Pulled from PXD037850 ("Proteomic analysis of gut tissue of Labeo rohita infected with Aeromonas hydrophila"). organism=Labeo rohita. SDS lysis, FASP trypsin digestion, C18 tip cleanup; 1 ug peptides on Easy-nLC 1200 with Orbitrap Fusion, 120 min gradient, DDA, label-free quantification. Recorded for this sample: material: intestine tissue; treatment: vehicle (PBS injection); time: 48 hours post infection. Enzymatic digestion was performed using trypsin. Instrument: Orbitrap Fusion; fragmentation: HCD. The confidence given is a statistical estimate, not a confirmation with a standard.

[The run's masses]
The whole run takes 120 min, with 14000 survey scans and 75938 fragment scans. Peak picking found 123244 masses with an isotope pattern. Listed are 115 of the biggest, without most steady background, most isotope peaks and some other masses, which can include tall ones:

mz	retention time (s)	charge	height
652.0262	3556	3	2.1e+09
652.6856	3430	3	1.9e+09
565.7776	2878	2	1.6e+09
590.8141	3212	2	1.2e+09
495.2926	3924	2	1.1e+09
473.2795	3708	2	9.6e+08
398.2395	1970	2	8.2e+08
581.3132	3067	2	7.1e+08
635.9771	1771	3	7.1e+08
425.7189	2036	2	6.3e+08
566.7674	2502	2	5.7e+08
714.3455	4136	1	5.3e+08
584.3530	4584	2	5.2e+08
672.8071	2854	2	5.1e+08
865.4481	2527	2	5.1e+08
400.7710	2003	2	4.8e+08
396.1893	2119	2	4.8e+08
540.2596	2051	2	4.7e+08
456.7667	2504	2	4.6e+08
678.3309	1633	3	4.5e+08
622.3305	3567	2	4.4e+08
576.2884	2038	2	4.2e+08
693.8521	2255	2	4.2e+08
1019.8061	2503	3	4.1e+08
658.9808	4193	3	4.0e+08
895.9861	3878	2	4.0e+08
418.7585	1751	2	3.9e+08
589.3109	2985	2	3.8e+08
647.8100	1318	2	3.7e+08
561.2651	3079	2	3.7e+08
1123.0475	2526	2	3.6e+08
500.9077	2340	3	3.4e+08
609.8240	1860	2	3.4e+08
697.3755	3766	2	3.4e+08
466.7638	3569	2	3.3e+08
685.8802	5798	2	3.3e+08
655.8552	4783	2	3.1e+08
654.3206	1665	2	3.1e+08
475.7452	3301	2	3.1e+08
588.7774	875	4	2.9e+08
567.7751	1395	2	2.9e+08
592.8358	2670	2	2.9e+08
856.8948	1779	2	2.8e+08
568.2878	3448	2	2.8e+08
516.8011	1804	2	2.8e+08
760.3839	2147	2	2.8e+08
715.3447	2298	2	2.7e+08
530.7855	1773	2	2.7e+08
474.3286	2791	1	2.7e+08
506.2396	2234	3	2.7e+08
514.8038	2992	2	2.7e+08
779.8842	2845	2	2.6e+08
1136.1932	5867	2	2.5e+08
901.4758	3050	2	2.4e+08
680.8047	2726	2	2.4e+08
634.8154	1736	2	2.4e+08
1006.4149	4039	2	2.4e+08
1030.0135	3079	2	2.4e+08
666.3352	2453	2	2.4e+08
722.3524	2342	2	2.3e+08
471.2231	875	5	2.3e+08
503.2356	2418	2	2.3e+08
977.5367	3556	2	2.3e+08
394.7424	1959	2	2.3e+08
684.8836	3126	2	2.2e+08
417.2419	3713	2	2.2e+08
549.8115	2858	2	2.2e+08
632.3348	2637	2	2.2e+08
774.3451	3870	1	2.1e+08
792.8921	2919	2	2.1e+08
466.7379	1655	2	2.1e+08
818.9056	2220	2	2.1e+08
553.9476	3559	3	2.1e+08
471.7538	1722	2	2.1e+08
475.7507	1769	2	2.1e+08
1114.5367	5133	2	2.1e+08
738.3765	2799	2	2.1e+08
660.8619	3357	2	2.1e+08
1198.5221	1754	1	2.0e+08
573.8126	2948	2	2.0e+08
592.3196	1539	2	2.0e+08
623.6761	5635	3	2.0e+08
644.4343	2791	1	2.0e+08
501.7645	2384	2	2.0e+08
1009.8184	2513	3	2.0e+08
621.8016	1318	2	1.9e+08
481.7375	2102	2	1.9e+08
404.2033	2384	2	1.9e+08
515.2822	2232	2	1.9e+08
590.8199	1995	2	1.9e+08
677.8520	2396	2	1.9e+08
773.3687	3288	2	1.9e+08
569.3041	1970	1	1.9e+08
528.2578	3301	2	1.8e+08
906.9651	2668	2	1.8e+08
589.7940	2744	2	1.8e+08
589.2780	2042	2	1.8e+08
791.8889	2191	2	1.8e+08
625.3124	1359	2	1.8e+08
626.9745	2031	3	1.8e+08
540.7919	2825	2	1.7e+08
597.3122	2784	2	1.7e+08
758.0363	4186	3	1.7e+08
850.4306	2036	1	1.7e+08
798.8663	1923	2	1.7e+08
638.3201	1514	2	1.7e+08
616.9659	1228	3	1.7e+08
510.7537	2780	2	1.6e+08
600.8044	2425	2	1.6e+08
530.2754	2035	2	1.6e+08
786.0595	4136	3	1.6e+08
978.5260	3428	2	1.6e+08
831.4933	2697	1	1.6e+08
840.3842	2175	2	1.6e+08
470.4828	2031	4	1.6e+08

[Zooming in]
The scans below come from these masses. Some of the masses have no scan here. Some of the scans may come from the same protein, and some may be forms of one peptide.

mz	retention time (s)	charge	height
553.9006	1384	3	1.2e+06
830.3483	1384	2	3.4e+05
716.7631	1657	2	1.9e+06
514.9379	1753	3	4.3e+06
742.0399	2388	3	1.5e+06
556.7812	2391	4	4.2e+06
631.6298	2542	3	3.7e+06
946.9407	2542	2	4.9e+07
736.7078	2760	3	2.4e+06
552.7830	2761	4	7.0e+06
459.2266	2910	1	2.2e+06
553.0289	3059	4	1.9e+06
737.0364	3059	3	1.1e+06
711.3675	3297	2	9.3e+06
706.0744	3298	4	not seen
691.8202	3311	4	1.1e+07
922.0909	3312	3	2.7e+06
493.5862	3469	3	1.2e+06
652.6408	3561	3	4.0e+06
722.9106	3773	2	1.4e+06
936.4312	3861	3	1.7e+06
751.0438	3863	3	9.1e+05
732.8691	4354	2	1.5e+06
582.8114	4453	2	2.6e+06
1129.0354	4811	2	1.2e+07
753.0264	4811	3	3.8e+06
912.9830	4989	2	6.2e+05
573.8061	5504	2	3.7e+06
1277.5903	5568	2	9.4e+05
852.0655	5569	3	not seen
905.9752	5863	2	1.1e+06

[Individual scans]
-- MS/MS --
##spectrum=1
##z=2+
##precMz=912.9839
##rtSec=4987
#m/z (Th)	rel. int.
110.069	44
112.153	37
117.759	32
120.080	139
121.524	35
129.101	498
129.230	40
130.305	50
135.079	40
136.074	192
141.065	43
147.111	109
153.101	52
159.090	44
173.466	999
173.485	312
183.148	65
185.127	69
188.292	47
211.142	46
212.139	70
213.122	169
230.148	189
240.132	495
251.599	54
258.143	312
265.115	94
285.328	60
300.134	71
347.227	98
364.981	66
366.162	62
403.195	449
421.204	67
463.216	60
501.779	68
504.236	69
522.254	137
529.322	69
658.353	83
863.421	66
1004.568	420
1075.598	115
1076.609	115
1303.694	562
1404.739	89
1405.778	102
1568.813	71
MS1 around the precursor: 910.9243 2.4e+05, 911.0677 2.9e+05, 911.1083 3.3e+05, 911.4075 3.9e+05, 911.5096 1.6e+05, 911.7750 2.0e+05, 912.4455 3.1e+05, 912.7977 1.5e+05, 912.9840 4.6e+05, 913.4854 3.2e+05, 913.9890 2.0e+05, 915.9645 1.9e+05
Top candidate: [Carbamidomethyl]-VTYTPMAPGNYLISIK
Reliability: 40%
Close rivals: something else [60%]
Protein: Filamin-A-like isoform X2 (ROHU_022969, A0A498MUQ8), if the peptide is right
Assignments: 129.101 = a1 | 136.074 = imm Y | 147.111 = y1 | 230.148 = a2 | 240.132 = b2-H2O | 258.143 = b2 | 265.115 = internal-TY | 300.134 = internal-PMA | 347.227 = y3 | 366.162 = internal-TYT | 403.195 = b3-H2O | 421.204 = b3 | 463.216 = internal-TYTP | 504.236 = b4-H2O | 522.254 = b4 | 658.353 = internal-PGNYLI | 1004.568 = y9 | 1075.598 = y10 | 1076.609 = y10 M+1 | 1303.694 = y12 | 1404.739 = y13

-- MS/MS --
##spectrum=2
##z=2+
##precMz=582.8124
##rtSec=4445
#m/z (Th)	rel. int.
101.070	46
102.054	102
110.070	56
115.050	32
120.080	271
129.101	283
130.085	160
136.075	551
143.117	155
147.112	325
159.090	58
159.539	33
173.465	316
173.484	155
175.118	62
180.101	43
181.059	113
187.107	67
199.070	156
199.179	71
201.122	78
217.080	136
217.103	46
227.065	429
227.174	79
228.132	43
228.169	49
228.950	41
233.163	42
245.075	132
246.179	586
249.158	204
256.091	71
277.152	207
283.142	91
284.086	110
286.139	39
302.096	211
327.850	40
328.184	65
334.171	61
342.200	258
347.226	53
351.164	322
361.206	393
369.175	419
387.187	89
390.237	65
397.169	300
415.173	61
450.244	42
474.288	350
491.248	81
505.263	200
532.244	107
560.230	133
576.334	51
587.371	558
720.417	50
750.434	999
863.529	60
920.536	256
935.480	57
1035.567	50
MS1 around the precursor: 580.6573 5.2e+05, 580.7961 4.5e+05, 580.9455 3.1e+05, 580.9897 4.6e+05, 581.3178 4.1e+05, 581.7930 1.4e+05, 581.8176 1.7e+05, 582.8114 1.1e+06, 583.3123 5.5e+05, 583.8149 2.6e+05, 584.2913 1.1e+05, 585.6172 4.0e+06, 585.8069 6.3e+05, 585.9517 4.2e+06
Top candidate: EN[Deamidated]GLYLIDVK
Reliability: 99%
Protein: Filamin-A-like isoform X2 (ROHU_022969, A0A498MUQ8)
Assignments: 102.054 = a1 | 129.101 = y1-H2O | 130.085 = y1-NH3 | 136.075 = imm Y | 147.112 = y1 | 199.179 = internal-LI-CO | 217.080 = a2 | 227.065 = b2-H2O | 227.174 = internal-LI | 228.169 = y2-H2O | 245.075 = b2 | 246.179 = y2 | 249.158 = internal-LY-CO | 277.152 = internal-LY | 284.086 = b3-H2O | 286.139 = internal-N[Deamidated]GL | 302.096 = b3 | 328.184 = internal-IDV | 334.171 = internal-GLY | 342.200 = internal-LID | 361.206 = y3 | 390.237 = internal-LYL | 397.169 = b4-H2O | 474.288 = y4 | 505.263 = internal-YLID | 560.230 = b5-H2O | 587.371 = y5 | 750.434 = y6 | 920.536 = y8 | 1035.567 = y9

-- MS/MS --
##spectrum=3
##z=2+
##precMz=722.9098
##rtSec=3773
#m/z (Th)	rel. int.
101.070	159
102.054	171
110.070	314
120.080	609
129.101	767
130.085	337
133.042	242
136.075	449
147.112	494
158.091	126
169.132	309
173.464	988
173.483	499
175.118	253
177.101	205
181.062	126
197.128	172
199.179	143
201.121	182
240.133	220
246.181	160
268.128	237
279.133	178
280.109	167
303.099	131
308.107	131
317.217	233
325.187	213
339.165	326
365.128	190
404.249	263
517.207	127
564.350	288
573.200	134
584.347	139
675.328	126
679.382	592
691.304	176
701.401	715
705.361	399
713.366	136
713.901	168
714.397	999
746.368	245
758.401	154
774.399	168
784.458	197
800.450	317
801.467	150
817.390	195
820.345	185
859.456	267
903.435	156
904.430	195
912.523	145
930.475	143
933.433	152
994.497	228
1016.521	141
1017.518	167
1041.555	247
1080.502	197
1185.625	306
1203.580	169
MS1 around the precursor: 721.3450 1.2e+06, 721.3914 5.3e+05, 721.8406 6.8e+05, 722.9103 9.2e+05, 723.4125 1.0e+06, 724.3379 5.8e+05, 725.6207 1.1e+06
Top candidate: [Carbamyl]-RLTVASLQESGLK
Reliability: 35%
Close rivals: something else [65%]
Protein: Filamin-A-like isoform X2 (ROHU_022969, A0A498MUQ8), if the peptide is right
Assignments: 101.070 = imm Q | 102.054 = imm E | 129.101 = y1-H2O | 130.085 = y1-NH3 | 147.112 = y1 | 317.217 = y3 | 404.249 = y4 | 584.347 = b5 | 713.901 = p-H2O++ | 714.397 = p-NH3++ | 784.458 = b7 | 912.523 = b8 | 1041.555 = b9 | 1185.625 = b11

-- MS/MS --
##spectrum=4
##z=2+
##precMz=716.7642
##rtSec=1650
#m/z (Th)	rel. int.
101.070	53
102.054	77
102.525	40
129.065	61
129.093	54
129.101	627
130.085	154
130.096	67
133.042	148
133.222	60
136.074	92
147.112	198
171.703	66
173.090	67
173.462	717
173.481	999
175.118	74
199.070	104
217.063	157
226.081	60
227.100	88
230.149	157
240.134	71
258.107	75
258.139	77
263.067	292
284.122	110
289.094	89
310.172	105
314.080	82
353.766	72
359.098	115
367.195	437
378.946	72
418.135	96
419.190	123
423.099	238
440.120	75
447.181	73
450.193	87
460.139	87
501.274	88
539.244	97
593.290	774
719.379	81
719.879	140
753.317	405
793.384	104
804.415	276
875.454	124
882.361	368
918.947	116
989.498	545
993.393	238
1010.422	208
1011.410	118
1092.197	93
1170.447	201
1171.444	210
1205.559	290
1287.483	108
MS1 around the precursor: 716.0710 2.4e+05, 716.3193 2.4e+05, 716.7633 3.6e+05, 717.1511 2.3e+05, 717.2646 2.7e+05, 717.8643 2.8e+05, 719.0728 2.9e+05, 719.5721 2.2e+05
Top candidate: M[Oxidation]DC[Carbamidomethyl]QEC[Carbamidomethyl]PEGYK
Reliability: 99%
Protein: Filamin-A-like isoform X2 (ROHU_022969, A0A498MUQ8)
Assignments: 101.070 = imm Q | 102.054 = imm E | 129.101 = y1-H2O | 130.085 = y1-NH3 | 133.042 = imm C(cam) | 136.074 = imm Y | 147.112 = y1 | 199.070 = b2-CH4SO | 263.067 = b2 | 284.122 = internal-PEG | 310.172 = y2 | 359.098 = b3-CH4SO | 367.195 = y3 | 418.135 = internal-C[Carbamidomethyl]QE | 423.099 = b3 | 447.181 = internal-PEGY | 593.290 = y5 | 753.317 = y6 | 882.361 = y7 | 993.393 = y8-NH3 | 1010.422 = y8 | 1170.447 = y9 | 1171.444 = y9 M+1

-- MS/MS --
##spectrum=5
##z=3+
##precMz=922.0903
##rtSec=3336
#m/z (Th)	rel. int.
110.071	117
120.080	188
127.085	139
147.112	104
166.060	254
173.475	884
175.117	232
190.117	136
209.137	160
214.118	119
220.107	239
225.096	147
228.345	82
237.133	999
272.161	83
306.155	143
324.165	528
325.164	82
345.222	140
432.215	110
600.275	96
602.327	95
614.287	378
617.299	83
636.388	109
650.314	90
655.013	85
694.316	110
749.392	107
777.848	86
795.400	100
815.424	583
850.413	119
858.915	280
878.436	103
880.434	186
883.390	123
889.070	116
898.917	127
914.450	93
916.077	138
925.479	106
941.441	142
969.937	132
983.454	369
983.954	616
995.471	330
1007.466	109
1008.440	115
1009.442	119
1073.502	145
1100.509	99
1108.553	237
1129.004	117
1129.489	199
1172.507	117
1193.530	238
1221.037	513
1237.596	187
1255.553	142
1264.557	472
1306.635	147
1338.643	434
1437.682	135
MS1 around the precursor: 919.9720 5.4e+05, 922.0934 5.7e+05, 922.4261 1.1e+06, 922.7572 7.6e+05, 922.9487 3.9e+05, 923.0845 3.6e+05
Top candidate: VHSPSGALEEC[Carbamidomethyl]C[Carbamidomethyl]VTEIDEDKYAVR
Reliability: 99%
Protein: Filamin-A-like isoform X2 (ROHU_022969, A0A498MUQ8)
Assignments: 110.071 = imm H | 175.117 = y1 | 209.137 = a2 | 225.096 = internal-HS | 237.133 = b2 | 306.155 = b3-H2O | 324.165 = b3 | 345.222 = y3 | 432.215 = y7-NH3++ | 636.388 = y5 | 749.392 = b8 | 878.436 = b9 | 880.434 = y7 | 916.077 = p-H2O+++ | 995.471 = y8 | 1007.466 = b10 | 1008.440 = y16++ | 1100.509 = y18++ | 1108.553 = y9 | 1172.507 = y20++ | 1221.037 = y21++ | 1237.596 = y10 | 1255.553 = y22-H2O++ | 1264.557 = y22++ | 1338.643 = y11

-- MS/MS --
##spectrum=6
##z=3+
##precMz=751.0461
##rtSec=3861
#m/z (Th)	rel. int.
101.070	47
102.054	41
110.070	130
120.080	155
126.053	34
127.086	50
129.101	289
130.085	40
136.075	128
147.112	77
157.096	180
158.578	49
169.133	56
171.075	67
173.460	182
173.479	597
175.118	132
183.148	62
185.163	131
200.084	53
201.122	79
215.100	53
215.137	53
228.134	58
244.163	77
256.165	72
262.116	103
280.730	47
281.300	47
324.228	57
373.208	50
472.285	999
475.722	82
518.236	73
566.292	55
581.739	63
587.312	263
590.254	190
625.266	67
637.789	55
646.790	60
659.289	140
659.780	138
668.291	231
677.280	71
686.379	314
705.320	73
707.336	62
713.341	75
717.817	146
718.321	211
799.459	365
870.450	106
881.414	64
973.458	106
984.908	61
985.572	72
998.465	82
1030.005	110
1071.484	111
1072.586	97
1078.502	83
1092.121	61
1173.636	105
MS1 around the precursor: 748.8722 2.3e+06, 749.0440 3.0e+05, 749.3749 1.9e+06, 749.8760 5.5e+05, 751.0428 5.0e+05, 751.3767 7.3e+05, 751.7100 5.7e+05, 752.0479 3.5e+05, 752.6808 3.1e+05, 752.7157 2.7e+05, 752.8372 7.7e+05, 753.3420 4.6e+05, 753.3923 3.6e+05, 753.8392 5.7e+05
Top candidate: [Carbamyl]-LVNSHSMHETSSVLVDPVTR
Reliability: 90%
Protein: Filamin-A-like isoform X2 (ROHU_022969, A0A498MUQ8)
Assignments: 102.054 = imm E | 110.070 = imm H | 129.101 = a1 | 157.096 = b1 | 175.118 = y1 | 201.122 = internal-VT | 215.100 = internal-VD | 228.134 = y4-NH3++ | 256.165 = b2 | 472.285 = y4 | 581.739 = b10-NH3++ | 587.312 = y5 | 590.254 = b10++ | 625.266 = b11-NH3++ | 668.291 = b12-H2O++ | 677.280 = b12++ | 686.379 = y6 | 717.817 = b13-H2O++ | 718.321 = b13-NH3++ | 799.459 = y7 | 881.414 = b16-H2O++ | 985.572 = y9 | 998.465 = y18++ | 1030.005 = b19-H2O++ | 1072.586 = y10 | 1173.636 = y11

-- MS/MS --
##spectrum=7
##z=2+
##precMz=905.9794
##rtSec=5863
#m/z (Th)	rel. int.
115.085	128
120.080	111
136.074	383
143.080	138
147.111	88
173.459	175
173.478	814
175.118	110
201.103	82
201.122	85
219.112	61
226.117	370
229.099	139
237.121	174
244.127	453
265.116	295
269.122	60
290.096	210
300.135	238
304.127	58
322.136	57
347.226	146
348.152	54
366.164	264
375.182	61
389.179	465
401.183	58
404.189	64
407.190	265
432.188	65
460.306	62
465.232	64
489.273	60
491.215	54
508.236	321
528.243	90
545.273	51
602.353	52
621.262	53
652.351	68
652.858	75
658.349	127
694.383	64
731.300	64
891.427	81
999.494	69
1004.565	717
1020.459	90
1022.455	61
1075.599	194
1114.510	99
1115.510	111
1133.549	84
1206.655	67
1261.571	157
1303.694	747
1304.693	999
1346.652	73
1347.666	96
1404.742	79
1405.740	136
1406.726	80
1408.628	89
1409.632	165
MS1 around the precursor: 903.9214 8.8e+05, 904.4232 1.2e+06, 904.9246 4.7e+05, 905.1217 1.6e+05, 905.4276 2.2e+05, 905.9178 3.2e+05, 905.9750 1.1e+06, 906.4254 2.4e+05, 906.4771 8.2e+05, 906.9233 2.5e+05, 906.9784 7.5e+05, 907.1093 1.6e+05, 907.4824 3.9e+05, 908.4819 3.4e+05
Top candidate: [Carbamyl]-VTYTPMAPGNYLISIK
Reliability: 90%
Protein: Filamin-A-like isoform X2 (ROHU_022969, A0A498MUQ8)
Assignments: 115.085 = a1 | 136.074 = imm Y | 143.080 = b1 | 147.111 = y1 | 201.103 = internal-PM-CO | 201.122 = internal-IS | 226.117 = b2-H2O | 229.099 = internal-PM | 237.121 = internal-TY-CO | 244.127 = b2 | 265.116 = internal-TY | 269.122 = internal-PGN | 300.135 = internal-PMA | 347.226 = y3 | 348.152 = internal-TYT-H2O | 366.164 = internal-TYT | 389.179 = b3-H2O | 401.183 = internal-TPMA | 407.190 = b3 | 460.306 = y4 | 508.236 = b4 | 652.351 = y12++ | 652.858 = y12++ M+1 | 658.349 = internal-PGNYLI | 1004.565 = y9 | 1075.599 = y10 | 1206.655 = y11 | 1303.694 = y12 | 1304.693 = y12 M+1 | 1404.742 = y13

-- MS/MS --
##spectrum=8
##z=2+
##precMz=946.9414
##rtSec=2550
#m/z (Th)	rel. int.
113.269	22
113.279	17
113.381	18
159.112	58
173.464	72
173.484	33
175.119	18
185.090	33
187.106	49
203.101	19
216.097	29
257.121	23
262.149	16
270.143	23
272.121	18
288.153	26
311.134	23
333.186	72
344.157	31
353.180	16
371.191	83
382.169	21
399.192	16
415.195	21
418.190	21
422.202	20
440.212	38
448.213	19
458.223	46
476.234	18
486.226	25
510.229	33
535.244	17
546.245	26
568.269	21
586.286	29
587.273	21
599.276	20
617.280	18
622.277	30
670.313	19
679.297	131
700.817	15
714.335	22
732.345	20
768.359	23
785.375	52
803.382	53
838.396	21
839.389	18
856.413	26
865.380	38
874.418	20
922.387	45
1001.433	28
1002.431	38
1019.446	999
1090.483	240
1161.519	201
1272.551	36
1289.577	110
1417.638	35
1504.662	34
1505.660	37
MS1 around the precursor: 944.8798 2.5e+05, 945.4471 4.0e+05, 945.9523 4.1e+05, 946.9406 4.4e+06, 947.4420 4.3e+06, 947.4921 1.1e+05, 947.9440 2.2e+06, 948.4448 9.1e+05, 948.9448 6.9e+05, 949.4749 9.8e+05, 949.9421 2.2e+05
Top candidate: SVTTSQQAAPGWGSSDASR
Reliability: 99%
Protein: Filamin-A-like isoform X2 (ROHU_022969, A0A498MUQ8)
Assignments: 159.112 = a2 | 175.119 = y1 | 185.090 = internal-TT-H2O | 187.106 = b2 | 203.101 = internal-TT | 216.097 = internal-SQ | 257.121 = internal-QQ | 262.149 = y2 | 270.143 = b3-H2O | 288.153 = b3 | 333.186 = y3 | 344.157 = internal-SQQ | 371.191 = b4-H2O | 418.190 = internal-TTSQ | 448.213 = y4 | 458.223 = b5-H2O | 476.234 = b5 | 510.229 = y10++ | 535.244 = y5 | 586.286 = b6-H2O | 622.277 = y6 | 679.297 = y7 | 700.817 = y14-NH3++ | 714.335 = b7-H2O | 732.345 = b7 | 785.375 = b8-H2O | 803.382 = b8 | 856.413 = b9-H2O | 865.380 = y8 | 874.418 = b9 | 922.387 = y9 | 1001.433 = y10-H2O | 1002.431 = y10-NH3 | 1019.446 = y10 | 1090.483 = y11 | 1161.519 = y12 | 1272.551 = y13-NH3 | 1289.577 = y13 | 1417.638 = y14 | 1504.662 = y15 | 1505.660 = y15 M+1

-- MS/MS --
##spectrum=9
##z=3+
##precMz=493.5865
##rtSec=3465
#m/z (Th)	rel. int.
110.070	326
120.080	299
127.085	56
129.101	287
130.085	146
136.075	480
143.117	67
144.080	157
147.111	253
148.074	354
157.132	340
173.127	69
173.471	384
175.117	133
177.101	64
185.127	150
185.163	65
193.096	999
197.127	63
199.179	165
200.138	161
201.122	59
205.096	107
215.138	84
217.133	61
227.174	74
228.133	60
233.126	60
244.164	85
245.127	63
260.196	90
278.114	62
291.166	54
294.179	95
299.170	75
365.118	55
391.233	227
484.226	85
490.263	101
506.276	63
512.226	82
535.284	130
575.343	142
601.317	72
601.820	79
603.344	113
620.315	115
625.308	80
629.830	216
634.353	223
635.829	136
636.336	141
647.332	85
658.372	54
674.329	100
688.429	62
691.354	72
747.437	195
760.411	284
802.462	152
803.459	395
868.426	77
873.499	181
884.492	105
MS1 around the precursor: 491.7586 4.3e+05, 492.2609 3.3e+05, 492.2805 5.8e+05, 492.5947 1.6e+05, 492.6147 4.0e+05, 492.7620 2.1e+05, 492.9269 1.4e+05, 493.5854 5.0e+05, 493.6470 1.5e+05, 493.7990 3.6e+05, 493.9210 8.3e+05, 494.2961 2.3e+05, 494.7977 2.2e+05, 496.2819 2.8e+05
Top candidate: [Carbamidomethyl]-YGGPYHIVGSPFK
Reliability: 70%
Close rivals: something else [30%]
Protein: Filamin-A-like isoform X2 (ROHU_022969, A0A498MUQ8), if the peptide is right
Assignments: 110.070 = imm H | 120.080 = imm F | 129.101 = y1-H2O | 130.085 = y1-NH3 | 136.075 = imm Y | 147.111 = y1 | 193.096 = a1 | 278.114 = b2 | 294.179 = y2 | 391.233 = y3 | 535.284 = y5 | 601.317 = y11++ | 601.820 = y11++ M+1 | 629.830 = y12++ | 634.353 = y6 | 747.437 = y7 | 884.492 = y8

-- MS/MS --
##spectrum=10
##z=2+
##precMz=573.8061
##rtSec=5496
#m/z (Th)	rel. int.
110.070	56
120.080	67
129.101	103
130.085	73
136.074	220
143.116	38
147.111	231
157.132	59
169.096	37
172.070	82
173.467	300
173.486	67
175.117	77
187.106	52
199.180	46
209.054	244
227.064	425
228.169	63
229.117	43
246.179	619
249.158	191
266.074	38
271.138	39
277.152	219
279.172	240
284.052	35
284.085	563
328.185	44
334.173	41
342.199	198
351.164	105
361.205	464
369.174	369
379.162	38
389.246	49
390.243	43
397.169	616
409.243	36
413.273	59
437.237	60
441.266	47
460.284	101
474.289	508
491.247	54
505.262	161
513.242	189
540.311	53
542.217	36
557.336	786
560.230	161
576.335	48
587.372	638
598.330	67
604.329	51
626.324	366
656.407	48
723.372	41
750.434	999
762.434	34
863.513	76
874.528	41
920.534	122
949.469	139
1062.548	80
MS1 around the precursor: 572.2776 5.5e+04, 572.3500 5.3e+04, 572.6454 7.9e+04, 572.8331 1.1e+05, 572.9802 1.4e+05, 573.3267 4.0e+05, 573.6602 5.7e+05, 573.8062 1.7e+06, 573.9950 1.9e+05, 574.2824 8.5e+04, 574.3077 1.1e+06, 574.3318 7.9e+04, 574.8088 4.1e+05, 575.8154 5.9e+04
Compared with scan 2, the neutral mass is about 18.01 Da lighter. The peaks in common include scan 2's y1, y2, y3, y4, y5, y6 and y8. Moved by the same mass: scan 2's b2 to 227.064, b3 to 284.085.
Top candidate: EN[Ammonia-loss]GLYLIDVK
Reliability: 75%
Close rivals: something else [25%]
Protein: Filamin-A-like isoform X2 (ROHU_022969, A0A498MUQ8), if the peptide is right
Assignments: 129.101 = y1-H2O | 130.085 = y1-NH3 | 136.074 = imm Y | 147.111 = y1 | 209.054 = b2-H2O | 227.064 = b2 | 228.169 = y2-H2O | 229.117 = internal-ID | 246.179 = y2 | 249.158 = internal-LY-CO | 266.074 = b3-H2O | 277.152 = internal-LY | 284.085 = b3 | 328.185 = internal-IDV | 334.173 = internal-GLY | 342.199 = internal-LID | 361.205 = y3 | 369.174 = a4 | 379.162 = b4-H2O | 397.169 = b4 | 441.266 = internal-LIDV | 474.289 = y4 | 505.262 = internal-YLID | 542.217 = b5-H2O | 560.230 = b5 | 587.372 = y5 | 750.434 = y6 | 863.513 = y7 | 920.534 = y8

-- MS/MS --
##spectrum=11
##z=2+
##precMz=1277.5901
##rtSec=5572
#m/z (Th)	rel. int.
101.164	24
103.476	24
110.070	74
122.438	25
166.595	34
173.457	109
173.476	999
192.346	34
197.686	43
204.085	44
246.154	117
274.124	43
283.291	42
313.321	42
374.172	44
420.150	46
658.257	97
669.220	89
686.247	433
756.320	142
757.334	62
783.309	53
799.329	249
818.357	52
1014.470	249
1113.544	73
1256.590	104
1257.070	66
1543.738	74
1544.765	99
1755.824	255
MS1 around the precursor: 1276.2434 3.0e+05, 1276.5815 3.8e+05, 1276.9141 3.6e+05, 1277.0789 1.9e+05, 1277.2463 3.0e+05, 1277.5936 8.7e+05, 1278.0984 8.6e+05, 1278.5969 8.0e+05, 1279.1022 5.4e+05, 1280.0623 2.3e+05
Top candidate: [Carbamyl]-FNDEHIPDSPFVVPVASPSDDAR
Reliability: 40%
Close rivals: something else [60%]
Protein: Filamin-A-like isoform X2 (ROHU_022969, A0A498MUQ8), if the peptide is right
Assignments: 110.070 = imm H | 246.154 = y2 | 420.150 = b3 | 658.257 = a5 | 669.220 = b5-NH3 | 686.247 = b5 | 799.329 = b6 | 818.357 = y8 | 1014.470 = y10 | 1113.544 = y11

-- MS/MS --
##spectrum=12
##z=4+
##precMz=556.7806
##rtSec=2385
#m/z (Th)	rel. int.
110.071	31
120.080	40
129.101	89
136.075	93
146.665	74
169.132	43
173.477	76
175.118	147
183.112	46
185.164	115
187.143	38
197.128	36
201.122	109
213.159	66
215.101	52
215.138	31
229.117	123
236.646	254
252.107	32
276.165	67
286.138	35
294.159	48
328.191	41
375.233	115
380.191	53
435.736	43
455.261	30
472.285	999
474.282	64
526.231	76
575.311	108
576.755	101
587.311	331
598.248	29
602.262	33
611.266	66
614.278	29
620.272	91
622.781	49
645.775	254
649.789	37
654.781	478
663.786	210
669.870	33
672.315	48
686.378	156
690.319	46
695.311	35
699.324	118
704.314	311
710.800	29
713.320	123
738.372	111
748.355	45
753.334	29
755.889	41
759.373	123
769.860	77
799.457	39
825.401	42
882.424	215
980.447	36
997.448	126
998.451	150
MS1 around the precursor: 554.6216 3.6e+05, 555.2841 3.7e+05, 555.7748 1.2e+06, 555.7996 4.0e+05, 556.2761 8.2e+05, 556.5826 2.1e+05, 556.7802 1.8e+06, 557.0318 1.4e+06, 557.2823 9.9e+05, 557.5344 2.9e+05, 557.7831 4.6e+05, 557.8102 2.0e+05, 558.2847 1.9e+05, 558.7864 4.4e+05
Relative to scan 6, this peptide measures about 27.02 Da lighter. Recurring here: scan 6's y1, y4, y5, y6 and y7. Shifted by that mass, divided by the ion's charge: scan 6's b10++ to 576.755.
Top candidate: LVNSHSM[Oxidation]HETSSVLVDPVTR
Reliability: 98%
Protein: Filamin-A-like isoform X2 (ROHU_022969, A0A498MUQ8)
Assignments: 110.071 = imm H | 169.132 = internal-PV-CO | 175.118 = y1 | 183.112 = internal-VT-H2O | 185.164 = a2 | 197.128 = internal-PV | 201.122 = internal-VT | 213.159 = b2 | 215.101 = internal-VD | 236.646 = y4++ | 276.165 = y2 | 294.159 = y5++ | 375.233 = y3 | 455.261 = y4-NH3 | 472.285 = y4 | 526.231 = b9++ | 576.755 = b10++ | 587.311 = y5 | 611.266 = b11-H2O++ | 620.272 = b11++ | 654.781 = b12-H2O++ | 663.786 = b12++ | 686.378 = y6 | 704.314 = b13-H2O++ | 713.320 = b13++ | 769.860 = b14++ | 799.457 = y7
Further peaks fit a co-eluting peptide: LDGSYTEAVR, charge 2, m/z 555.77; its peaks: 229.117 = b2 | 286.138 = b3 | 575.311 = y5 | 738.372 = y6 | 825.401 = y7 | 882.424 = y8 | 997.448 = y9

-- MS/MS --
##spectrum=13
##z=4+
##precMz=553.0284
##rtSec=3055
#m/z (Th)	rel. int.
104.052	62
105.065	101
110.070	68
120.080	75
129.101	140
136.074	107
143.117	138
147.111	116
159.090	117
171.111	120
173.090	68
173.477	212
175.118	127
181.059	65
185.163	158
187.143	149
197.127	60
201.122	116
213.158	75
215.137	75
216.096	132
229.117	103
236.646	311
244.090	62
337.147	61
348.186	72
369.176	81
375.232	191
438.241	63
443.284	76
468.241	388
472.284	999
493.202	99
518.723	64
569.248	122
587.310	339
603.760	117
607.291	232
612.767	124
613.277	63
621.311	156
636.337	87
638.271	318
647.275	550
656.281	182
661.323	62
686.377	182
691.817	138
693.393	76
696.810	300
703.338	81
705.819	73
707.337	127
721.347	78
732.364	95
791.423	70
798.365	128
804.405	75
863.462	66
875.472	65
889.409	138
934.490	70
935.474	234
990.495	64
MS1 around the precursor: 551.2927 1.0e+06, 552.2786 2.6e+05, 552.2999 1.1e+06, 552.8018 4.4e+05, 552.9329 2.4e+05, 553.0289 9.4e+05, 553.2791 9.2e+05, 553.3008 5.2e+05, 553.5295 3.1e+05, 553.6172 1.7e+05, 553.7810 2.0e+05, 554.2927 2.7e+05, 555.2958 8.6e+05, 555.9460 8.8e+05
Against scan 12, this peptide measures about 15.01 Da lighter. Recurring here: scan 12's b2, y1, y3, y4, y4++, y5 and y6. Shifted by that mass, divided by the ion's charge: scan 12's b9++ to 518.723, b10++ to 569.248, b11++ to 612.767, b12++ to 656.281, b13++ to 705.819.
Top candidate: LVN[Deamidated]SHSMHETSSVLVDPVTR
Reliability: 85%
Close rivals: something else [15%]
Protein: Filamin-A-like isoform X2 (ROHU_022969, A0A498MUQ8)
Assignments: 104.052 = imm M | 110.070 = imm H | 175.118 = y1 | 185.163 = a2 | 197.127 = internal-PV | 201.122 = internal-VT | 213.158 = b2 | 236.646 = y4++ | 375.232 = y3 | 472.284 = y4 | 518.723 = b9++ | 569.248 = b10++ | 587.310 = y5 | 603.760 = b11-H2O++ | 612.767 = b11++ | 647.275 = b12-H2O++ | 656.281 = b12++ | 686.377 = y6 | 696.810 = b13-H2O++ | 705.819 = b13++

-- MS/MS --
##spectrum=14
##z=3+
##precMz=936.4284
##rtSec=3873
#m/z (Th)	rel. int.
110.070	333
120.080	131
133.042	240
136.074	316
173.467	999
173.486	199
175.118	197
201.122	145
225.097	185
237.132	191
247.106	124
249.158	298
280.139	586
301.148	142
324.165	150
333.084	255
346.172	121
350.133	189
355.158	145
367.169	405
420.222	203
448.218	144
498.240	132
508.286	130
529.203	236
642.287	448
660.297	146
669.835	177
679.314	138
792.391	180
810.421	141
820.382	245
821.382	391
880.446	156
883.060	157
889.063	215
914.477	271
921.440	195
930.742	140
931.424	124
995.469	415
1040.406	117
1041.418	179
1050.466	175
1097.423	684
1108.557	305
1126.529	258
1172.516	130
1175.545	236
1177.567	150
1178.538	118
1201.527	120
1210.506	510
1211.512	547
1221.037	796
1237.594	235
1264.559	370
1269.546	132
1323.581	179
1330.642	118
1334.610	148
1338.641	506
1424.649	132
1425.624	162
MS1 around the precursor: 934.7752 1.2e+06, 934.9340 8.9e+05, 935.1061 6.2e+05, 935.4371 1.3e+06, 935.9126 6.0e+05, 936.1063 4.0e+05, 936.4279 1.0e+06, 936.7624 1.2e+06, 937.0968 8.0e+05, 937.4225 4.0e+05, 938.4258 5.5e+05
Against scan 5, this peptide measures about 43.01 Da heavier. Recurring here: scan 5's y7, y8, y9, y10, y11, y20++, y21++ and y22++. Shifted by that mass: scan 5's b2 to 280.139, b3 to 367.169, b8 to 792.391, b9 to 921.440, b10 to 1050.466.
Top candidate: [Carbamyl]-VHSPSGALEEC[Carbamidomethyl]C[Carbamidomethyl]VTEIDEDKYAVR
Reliability: 70%
Close rivals: something else [30%]
Protein: Filamin-A-like isoform X2 (ROHU_022969, A0A498MUQ8), if the peptide is right
Assignments: 110.070 = imm H | 133.042 = imm C(cam) | 136.074 = imm Y | 175.118 = y1 | 201.122 = internal-VT | 225.097 = internal-HS | 280.139 = b2 | 367.169 = b3 | 498.240 = y8++ | 508.286 = y4 | 679.314 = b7 | 792.391 = b8 | 880.446 = y7 | 889.063 = y23+++ | 921.440 = b9 | 930.742 = p-NH3+++ | 995.469 = y8 | 1050.466 = b10 | 1108.557 = y9 | 1172.516 = y20++ | 1210.506 = b11 | 1211.512 = b11 M+1 | 1221.037 = y21++ | 1237.594 = y10 | 1264.559 = y22++ | 1338.641 = y11

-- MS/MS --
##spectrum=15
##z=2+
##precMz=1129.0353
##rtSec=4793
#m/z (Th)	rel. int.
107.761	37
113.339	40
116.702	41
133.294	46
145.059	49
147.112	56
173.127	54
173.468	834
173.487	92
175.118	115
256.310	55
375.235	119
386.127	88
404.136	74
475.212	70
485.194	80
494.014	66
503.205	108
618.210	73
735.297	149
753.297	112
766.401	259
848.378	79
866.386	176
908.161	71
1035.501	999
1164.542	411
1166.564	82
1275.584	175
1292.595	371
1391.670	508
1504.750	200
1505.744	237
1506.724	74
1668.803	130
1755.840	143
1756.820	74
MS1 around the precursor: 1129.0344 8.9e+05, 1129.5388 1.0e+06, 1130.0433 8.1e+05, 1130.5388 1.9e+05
Top candidate: DGSSGVSYIVQEPGDYEVSIR
Reliability: 99%
Protein: Filamin-A-like isoform X2 (ROHU_022969, A0A498MUQ8)
Assignments: 145.059 = a2 | 175.118 = y1 | 375.235 = y3 | 386.127 = b5-H2O | 404.136 = b5 | 475.212 = a6 | 485.194 = b6-H2O | 503.205 = b6 | 753.297 = b8 | 766.401 = y6 | 848.378 = b9-H2O | 866.386 = b9 | 1035.501 = y9 | 1164.542 = y10 | 1275.584 = y11-NH3 | 1292.595 = y11 | 1391.670 = y12 | 1504.750 = y13 | 1505.744 = y13 M+1

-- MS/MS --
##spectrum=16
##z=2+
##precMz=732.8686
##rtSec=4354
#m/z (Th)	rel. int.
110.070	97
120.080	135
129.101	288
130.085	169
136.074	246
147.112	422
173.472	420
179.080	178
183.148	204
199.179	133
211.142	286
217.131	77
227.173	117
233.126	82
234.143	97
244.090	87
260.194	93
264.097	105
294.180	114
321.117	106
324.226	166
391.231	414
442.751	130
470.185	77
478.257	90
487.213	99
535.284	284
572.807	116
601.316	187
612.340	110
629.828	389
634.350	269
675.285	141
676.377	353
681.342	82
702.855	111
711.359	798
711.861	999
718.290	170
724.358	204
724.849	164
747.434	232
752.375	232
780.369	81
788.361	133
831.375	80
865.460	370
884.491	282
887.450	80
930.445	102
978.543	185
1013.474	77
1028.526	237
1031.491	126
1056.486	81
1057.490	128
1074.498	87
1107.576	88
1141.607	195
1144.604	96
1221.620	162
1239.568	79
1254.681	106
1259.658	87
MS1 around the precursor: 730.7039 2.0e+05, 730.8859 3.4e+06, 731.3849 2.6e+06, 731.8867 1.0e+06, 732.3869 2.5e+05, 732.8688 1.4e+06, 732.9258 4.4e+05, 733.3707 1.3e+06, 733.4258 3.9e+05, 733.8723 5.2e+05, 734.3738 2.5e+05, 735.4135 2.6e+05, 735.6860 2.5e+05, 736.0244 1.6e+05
Top candidate: [Carbamyl]-YGGPYHIVGSPFK
Reliability: 85%
Close rivals: something else [15%]
Protein: Filamin-A-like isoform X2 (ROHU_022969, A0A498MUQ8)
Assignments: 110.070 = imm H | 120.080 = imm F | 129.101 = y1-H2O | 130.085 = y1-NH3 | 136.074 = imm Y | 147.112 = y1 | 179.080 = a1 | 264.097 = b2 | 294.180 = y2 | 321.117 = b3 | 391.231 = y3 | 442.751 = y8++ | 478.257 = y4 | 535.284 = y5 | 572.807 = y10++ | 601.316 = y11++ | 629.828 = y12++ | 634.350 = y6 | 718.290 = b6 | 747.434 = y7 | 831.375 = b7 | 884.491 = y8 | 930.445 = b8 | 1056.486 = b10-H2O | 1074.498 = b10 | 1144.604 = y10

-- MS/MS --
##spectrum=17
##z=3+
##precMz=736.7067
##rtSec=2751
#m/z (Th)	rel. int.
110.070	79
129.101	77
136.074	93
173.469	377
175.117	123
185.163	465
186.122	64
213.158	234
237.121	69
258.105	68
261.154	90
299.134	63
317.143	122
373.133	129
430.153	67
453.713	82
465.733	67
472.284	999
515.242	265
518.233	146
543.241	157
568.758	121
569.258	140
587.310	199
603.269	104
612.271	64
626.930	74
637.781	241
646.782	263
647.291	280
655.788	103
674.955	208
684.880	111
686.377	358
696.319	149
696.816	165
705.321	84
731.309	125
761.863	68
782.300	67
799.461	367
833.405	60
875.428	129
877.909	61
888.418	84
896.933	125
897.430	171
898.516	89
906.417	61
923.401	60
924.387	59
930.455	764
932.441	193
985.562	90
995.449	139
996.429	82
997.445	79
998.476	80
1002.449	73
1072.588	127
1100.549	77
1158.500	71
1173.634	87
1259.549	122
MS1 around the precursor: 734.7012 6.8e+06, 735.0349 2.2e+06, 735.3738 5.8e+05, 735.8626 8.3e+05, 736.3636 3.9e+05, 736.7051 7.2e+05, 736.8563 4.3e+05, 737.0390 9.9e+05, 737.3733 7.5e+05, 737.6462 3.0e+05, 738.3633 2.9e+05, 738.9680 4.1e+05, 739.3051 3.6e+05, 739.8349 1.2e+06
Against scan 13, the neutral mass is about 0.99 Da lighter. Recurring here: that scan's b2, y1, y4, y5 and y6. Shifted by that mass, divided by the ion's charge: that scan's b9++ to 518.233, b10++ to 568.758, b11++ to 612.271, b12++ to 655.788, b13++ to 705.321.
Top candidate: LVNSHSMHETSSVLVDPVTR
Reliability: 99%
Protein: Filamin-A-like isoform X2 (ROHU_022969, A0A498MUQ8)
Assignments: 110.070 = imm H | 175.117 = y1 | 185.163 = a2 | 213.158 = b2 | 453.713 = b8++ | 472.284 = y4 | 518.233 = b9++ | 568.758 = b10++ | 569.258 = b10++ M+1 | 587.310 = y5 | 603.269 = b11-H2O++ | 612.271 = b11++ | 646.782 = b12-H2O++ | 655.788 = b12++ | 686.377 = y6 | 696.319 = b13-H2O++ | 696.816 = b13-H2O++ M+1 | 705.321 = b13++ | 761.863 = b14++ | 799.461 = y7 | 906.417 = b8 | 932.441 = y17-H2O++ | 985.562 = y9 | 998.476 = y18++ | 1072.588 = y10 | 1173.634 = y11

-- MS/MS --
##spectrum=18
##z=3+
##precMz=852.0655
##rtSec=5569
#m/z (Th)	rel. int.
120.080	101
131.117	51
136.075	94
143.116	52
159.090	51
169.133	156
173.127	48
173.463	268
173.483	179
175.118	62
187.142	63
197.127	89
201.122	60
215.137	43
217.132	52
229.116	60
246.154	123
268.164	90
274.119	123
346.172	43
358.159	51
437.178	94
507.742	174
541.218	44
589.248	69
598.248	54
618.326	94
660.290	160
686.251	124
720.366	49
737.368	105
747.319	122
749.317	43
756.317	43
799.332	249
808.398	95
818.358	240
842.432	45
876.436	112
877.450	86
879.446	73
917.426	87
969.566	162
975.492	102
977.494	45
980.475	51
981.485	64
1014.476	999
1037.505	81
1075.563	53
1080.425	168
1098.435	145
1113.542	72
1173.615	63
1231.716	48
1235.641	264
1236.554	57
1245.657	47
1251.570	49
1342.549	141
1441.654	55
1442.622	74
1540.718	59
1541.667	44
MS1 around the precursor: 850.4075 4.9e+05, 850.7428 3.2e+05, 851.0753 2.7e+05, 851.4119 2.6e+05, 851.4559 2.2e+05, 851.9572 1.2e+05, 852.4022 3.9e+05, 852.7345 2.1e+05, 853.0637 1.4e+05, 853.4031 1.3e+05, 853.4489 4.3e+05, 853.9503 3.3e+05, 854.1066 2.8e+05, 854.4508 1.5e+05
Top candidate: [Carbamyl]-FNDEHIPDSPFVVPVASPSDDAR
Reliability: 75%
Close rivals: something else [25%]
Protein: Filamin-A-like isoform X2 (ROHU_022969, A0A498MUQ8), if the peptide is right
Assignments: 120.080 = imm F | 169.133 = internal-VP-CO | 175.118 = y1 | 197.127 = internal-VP | 246.154 = y2 | 268.164 = internal-PVA | 507.742 = y10++ | 541.218 = b9-NH3++ | 589.248 = b10-H2O++ | 598.248 = b10++ | 660.290 = y6 | 686.251 = b5 | 720.366 = y14-NH3++ | 747.319 = y7 | 799.332 = b6 | 818.358 = y8 | 917.426 = y9 | 1014.476 = y10 | 1080.425 = b9-H2O | 1098.435 = b9 | 1113.542 = y11 | 1342.549 = b11 | 1540.718 = b13

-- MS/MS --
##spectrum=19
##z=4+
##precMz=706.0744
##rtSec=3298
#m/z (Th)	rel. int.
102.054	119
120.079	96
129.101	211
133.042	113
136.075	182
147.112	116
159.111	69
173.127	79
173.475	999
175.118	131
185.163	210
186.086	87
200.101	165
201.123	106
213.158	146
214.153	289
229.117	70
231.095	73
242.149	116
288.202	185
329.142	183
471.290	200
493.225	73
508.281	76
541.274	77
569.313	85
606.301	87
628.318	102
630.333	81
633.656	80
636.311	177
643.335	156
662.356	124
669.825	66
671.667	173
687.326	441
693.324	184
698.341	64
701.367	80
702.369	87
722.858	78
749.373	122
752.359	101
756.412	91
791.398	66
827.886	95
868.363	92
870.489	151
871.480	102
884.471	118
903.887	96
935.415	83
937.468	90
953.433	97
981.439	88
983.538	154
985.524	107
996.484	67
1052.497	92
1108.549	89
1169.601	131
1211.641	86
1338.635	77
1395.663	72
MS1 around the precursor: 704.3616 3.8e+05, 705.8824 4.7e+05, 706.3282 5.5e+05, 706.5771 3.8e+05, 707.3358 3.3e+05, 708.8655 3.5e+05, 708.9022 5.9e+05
Top candidate: VHSPSGALEEC[Carbamidomethyl]C[Carbamidomethyl]VTEIDED[Carbamidomethyl]KYAVR
Reliability: 15%
Close rivals: VHSPSGALEEC[Carbamidomethyl]C[Carbamidomethyl]VTEIDEDK[Carbamidomethyl]YAVR [15%]; VHSPSGALEEC[Carbamidomethyl]C[Carbamidomethyl]VTEIDE[Carbamidomethyl]DKYAVR [10%]; something else [60%]
The doubt is over which residue is modified.
Protein: Filamin-A-like isoform X2 (ROHU_022969, A0A498MUQ8), if the peptide is right
Assignments (first sequence): 102.054 = imm E | 133.042 = imm C(cam) | 136.075 = imm Y | 175.118 = y1 | 508.281 = y4 | 636.311 = b7 | 698.341 = y11++ | 791.398 = y6-NH3 | 827.886 = y13++ | 937.468 = y7 | 1052.497 = y8 | 1395.663 = y11

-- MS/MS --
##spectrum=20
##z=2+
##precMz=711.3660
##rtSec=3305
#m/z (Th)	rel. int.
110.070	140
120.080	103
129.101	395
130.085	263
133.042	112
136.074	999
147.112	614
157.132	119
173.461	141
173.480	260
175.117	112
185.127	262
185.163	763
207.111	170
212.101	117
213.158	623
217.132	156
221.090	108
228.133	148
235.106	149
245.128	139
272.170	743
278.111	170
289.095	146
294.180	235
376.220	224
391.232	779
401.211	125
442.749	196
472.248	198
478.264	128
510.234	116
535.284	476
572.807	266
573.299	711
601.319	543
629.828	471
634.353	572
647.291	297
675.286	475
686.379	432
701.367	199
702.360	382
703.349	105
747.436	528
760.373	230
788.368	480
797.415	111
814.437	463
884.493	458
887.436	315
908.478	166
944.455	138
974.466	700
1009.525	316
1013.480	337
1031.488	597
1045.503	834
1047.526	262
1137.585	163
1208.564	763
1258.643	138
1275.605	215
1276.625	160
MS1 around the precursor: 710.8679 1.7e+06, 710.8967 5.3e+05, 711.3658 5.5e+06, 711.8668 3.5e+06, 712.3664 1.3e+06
Relative to scan 16, this peptide measures about 43.01 Da lighter. Recurring here: scan 16's y5, y6, y7, y8, y8++, y10++, y11++ and y12++. Moved by the same mass: scan 16's b2 to 221.090, b3 to 278.111, b6 to 675.286, b7 to 788.368, b8 to 887.436.
Top candidate: YGGPYHIVGSPFK
Reliability: 99%
Protein: Filamin-A-like isoform X2 (ROHU_022969, A0A498MUQ8)
Assignments: 110.070 = imm H | 120.080 = imm F | 129.101 = y1-H2O | 130.085 = y1-NH3 | 136.074 = imm Y | 147.112 = y1 | 212.101 = internal-GGP | 217.132 = internal-PF-CO | 221.090 = b2 | 245.128 = internal-PF | 278.111 = b3 | 294.180 = y2 | 391.232 = y3 | 442.749 = y8++ | 478.264 = y4 | 535.284 = y5 | 572.807 = y10++ | 601.319 = y11++ | 629.828 = y12++ | 634.353 = y6 | 647.291 = a6 | 675.286 = b6 | 702.360 = p-H2O++ | 747.436 = y7 | 760.373 = a7 | 788.368 = b7 | 884.493 = y8 | 887.436 = b8 | 944.455 = b9 | 1013.480 = b10-H2O | 1031.488 = b10 | 1258.643 = y12 | 1275.605 = b12
Further peaks fit a co-eluting peptide: VLYAC[Carbamidomethyl]QLTAEPR, charge 2, m/z 710.87; its peaks: 175.117 = y1 | 213.158 = b2 | 272.170 = y2 | 376.220 = b3 | 401.211 = y3 | 472.248 = y4 | 573.299 = y5 | 686.379 = y6 | 814.437 = y7 | 974.466 = y8 | 1045.503 = y9 | 1208.564 = y10

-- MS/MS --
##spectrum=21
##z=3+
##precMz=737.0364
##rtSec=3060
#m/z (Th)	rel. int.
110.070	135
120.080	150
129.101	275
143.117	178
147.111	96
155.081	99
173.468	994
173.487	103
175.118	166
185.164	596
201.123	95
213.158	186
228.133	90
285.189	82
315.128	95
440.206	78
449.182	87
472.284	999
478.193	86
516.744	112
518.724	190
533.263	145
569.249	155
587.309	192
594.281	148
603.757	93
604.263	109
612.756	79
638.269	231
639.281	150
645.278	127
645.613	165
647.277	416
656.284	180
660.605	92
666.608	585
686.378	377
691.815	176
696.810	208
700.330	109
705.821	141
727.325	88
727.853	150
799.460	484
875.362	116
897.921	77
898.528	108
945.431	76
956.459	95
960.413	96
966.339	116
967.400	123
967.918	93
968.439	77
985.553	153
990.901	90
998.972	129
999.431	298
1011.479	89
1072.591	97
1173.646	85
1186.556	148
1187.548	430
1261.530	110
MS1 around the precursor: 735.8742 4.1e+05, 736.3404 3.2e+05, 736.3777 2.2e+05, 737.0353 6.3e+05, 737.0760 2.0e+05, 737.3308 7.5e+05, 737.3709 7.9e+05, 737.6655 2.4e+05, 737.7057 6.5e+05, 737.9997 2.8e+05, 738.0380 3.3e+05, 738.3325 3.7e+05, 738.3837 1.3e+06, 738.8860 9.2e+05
Same neutral mass as scan 13, in a different charge state and at about the same time. Recurring here: that scan's b9++, b10++, b12++, b13++, y1, y4, y5 and y6.
Top candidate: LVN[Deamidated]SHSMHETSSVLVDPVTR
Reliability: 90%
Protein: Filamin-A-like isoform X2 (ROHU_022969, A0A498MUQ8)
Assignments: 110.070 = imm H | 175.118 = y1 | 185.164 = a2 | 201.123 = internal-VT | 213.158 = b2 | 228.133 = y4-NH3++ | 472.284 = y4 | 518.724 = b9++ | 569.249 = b10++ | 587.309 = y5 | 603.757 = b11-H2O++ | 604.263 = b11-H2O++ M+1 | 647.277 = b12-H2O++ | 656.284 = b12++ | 686.378 = y6 | 696.810 = b13-H2O++ | 705.821 = b13++ | 799.460 = y7 | 898.528 = y8 | 985.553 = y9 | 998.972 = y18++ | 1072.591 = y10 | 1173.646 = y11

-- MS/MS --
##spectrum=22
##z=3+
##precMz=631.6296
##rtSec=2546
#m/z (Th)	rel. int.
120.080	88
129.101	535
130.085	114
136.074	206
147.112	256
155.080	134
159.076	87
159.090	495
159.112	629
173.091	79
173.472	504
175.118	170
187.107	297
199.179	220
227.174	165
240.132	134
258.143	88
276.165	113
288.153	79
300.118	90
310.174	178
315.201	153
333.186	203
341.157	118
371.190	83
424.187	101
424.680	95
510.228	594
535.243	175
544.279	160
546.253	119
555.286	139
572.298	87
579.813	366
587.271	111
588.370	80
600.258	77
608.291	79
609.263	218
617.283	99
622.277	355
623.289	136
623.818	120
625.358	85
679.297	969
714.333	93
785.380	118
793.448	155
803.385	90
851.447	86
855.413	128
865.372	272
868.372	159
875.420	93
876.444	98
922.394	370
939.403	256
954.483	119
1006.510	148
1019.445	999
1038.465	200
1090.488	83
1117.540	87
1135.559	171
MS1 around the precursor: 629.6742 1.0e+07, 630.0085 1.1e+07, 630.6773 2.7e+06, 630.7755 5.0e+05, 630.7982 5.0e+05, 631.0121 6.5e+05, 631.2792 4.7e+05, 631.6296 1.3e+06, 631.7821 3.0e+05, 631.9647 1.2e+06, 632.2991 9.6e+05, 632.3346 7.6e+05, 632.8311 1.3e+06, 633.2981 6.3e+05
Same neutral mass as scan 8, in a different charge state and at about the same time. Recurring here: scan 8's y5, y6, y7, y8, y9, y10, y10++ and y11.
Top candidate: SVTTSQQAAPGWGSSDASR
Reliability: 99%
Protein: Filamin-A-like isoform X2 (ROHU_022969, A0A498MUQ8)
Assignments: 155.080 = internal-PG | 159.076 = internal-AS | 159.090 = imm W | 159.112 = a2 | 175.118 = y1 | 187.107 = b2 | 240.132 = internal-AAP | 288.153 = b3 | 333.186 = y3 | 341.157 = internal-PGW | 371.190 = b4-H2O | 424.187 = y8-H2O++ | 424.680 = y8-NH3++ | 510.228 = y10++ | 535.243 = y5 | 622.277 = y6 | 679.297 = y7 | 714.333 = b7-H2O | 785.380 = b8-H2O | 803.385 = b8 | 865.372 = y8 | 922.394 = y9 | 1019.445 = y10 | 1090.488 = y11

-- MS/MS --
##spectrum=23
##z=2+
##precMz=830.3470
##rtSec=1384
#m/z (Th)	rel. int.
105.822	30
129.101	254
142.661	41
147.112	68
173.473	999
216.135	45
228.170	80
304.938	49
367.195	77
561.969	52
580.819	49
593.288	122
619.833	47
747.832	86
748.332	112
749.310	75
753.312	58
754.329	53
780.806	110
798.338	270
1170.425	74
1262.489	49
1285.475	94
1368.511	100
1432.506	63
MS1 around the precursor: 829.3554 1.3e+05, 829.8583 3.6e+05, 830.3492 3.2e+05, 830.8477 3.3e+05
Against scan 4, this peptide measures about 227.17 Da heavier. Recurring here: that scan's y1, y3, y5 and y6.
Top candidate: VKM[Oxidation]DC[Carbamidomethyl]QEC[Carbamidomethyl]PEGYK
Reliability: 99%
Protein: Filamin-A-like isoform X2 (ROHU_022969, A0A498MUQ8)
Assignments: 129.101 = y1-H2O | 147.112 = y1 | 228.170 = b2 | 367.195 = y3 | 593.288 = y5 | 753.312 = y6 | 780.806 = y12++ | 798.338 = p-CH4SO++ | 1285.475 = y10 | 1368.511 = y11-CH4SO | 1432.506 = y11

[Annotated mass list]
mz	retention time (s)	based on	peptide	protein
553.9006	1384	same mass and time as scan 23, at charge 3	VKM[Oxidation]DC[Carbamidomethyl]QEC[Carbamidomethyl]PEGYK	Filamin-A-like isoform X2 (A0A498MUQ8)
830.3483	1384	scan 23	VKM[Oxidation]DC[Carbamidomethyl]QEC[Carbamidomethyl]PEGYK	Filamin-A-like isoform X2 (A0A498MUQ8)
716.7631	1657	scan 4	M[Oxidation]DC[Carbamidomethyl]QEC[Carbamidomethyl]PEGYK	Filamin-A-like isoform X2 (A0A498MUQ8)
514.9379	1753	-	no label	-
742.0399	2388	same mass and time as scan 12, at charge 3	LVNSHSM[Oxidation]HETSSVLVDPVTR	Filamin-A-like isoform X2 (A0A498MUQ8)
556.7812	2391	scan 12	LVNSHSM[Oxidation]HETSSVLVDPVTR	Filamin-A-like isoform X2 (A0A498MUQ8)
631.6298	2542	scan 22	SVTTSQQAAPGWGSSDASR	Filamin-A-like isoform X2 (A0A498MUQ8)
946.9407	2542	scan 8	SVTTSQQAAPGWGSSDASR	Filamin-A-like isoform X2 (A0A498MUQ8)
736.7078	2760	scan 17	LVNSHSMHETSSVLVDPVTR	Filamin-A-like isoform X2 (A0A498MUQ8)
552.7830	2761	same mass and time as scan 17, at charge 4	LVNSHSMHETSSVLVDPVTR	Filamin-A-like isoform X2 (A0A498MUQ8)
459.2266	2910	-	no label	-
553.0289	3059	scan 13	LVN[Deamidated]SHSMHETSSVLVDPVTR	Filamin-A-like isoform X2 (A0A498MUQ8)
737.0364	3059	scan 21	LVN[Deamidated]SHSMHETSSVLVDPVTR	Filamin-A-like isoform X2 (A0A498MUQ8)
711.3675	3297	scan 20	YGGPYHIVGSPFK	Filamin-A-like isoform X2 (A0A498MUQ8)
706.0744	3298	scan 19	VHSPSGALEEC[Carbamidomethyl]C[Carbamidomethyl]VTEIDED[Carbamidomethyl]KYAVR (only a guess)	Filamin-A-like isoform X2 (A0A498MUQ8), if the peptide is right
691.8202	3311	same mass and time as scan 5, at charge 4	VHSPSGALEEC[Carbamidomethyl]C[Carbamidomethyl]VTEIDEDKYAVR	Filamin-A-like isoform X2 (A0A498MUQ8)
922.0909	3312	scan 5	VHSPSGALEEC[Carbamidomethyl]C[Carbamidomethyl]VTEIDEDKYAVR	Filamin-A-like isoform X2 (A0A498MUQ8)
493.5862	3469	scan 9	[Carbamidomethyl]-YGGPYHIVGSPFK (uncertain)	Filamin-A-like isoform X2 (A0A498MUQ8), if the peptide is right
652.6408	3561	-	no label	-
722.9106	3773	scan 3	[Carbamyl]-RLTVASLQESGLK (only a guess)	Filamin-A-like isoform X2 (A0A498MUQ8), if the peptide is right
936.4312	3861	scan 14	[Carbamyl]-VHSPSGALEEC[Carbamidomethyl]C[Carbamidomethyl]VTEIDEDKYAVR (uncertain)	Filamin-A-like isoform X2 (A0A498MUQ8), if the peptide is right
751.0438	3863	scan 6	[Carbamyl]-LVNSHSMHETSSVLVDPVTR	Filamin-A-like isoform X2 (A0A498MUQ8)
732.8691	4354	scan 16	[Carbamyl]-YGGPYHIVGSPFK	Filamin-A-like isoform X2 (A0A498MUQ8)
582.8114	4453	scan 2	EN[Deamidated]GLYLIDVK	Filamin-A-like isoform X2 (A0A498MUQ8)
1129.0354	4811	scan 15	DGSSGVSYIVQEPGDYEVSIR	Filamin-A-like isoform X2 (A0A498MUQ8)
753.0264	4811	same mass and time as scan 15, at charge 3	DGSSGVSYIVQEPGDYEVSIR	Filamin-A-like isoform X2 (A0A498MUQ8)
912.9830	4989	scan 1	[Carbamidomethyl]-VTYTPMAPGNYLISIK (only a guess)	Filamin-A-like isoform X2 (A0A498MUQ8), if the peptide is right
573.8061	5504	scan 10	EN[Ammonia-loss]GLYLIDVK (uncertain)	Filamin-A-like isoform X2 (A0A498MUQ8), if the peptide is right
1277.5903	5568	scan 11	[Carbamyl]-FNDEHIPDSPFVVPVASPSDDAR (only a guess)	Filamin-A-like isoform X2 (A0A498MUQ8), if the peptide is right
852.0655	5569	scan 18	[Carbamyl]-FNDEHIPDSPFVVPVASPSDDAR (uncertain)	Filamin-A-like isoform X2 (A0A498MUQ8), if the peptide is right
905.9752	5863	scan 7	[Carbamyl]-VTYTPMAPGNYLISIK	Filamin-A-like isoform X2 (A0A498MUQ8)

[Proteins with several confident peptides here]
- Scans 2, 4, 5, 6, 7, 8, 12, 13, 15, 16, 17, 20, 21, 22 and 23: 9 peptides of Filamin-A-like isoform X2 (ROHU_022969, A0A498MUQ8). These scans cover residues 2131-2151, 2209-2232, 2237-2246, 2313-2354 and 2362-2400 of its 2487 residues. Scans 1, 3, 9, 10, 11, 14, 18 and 19 may belong here too.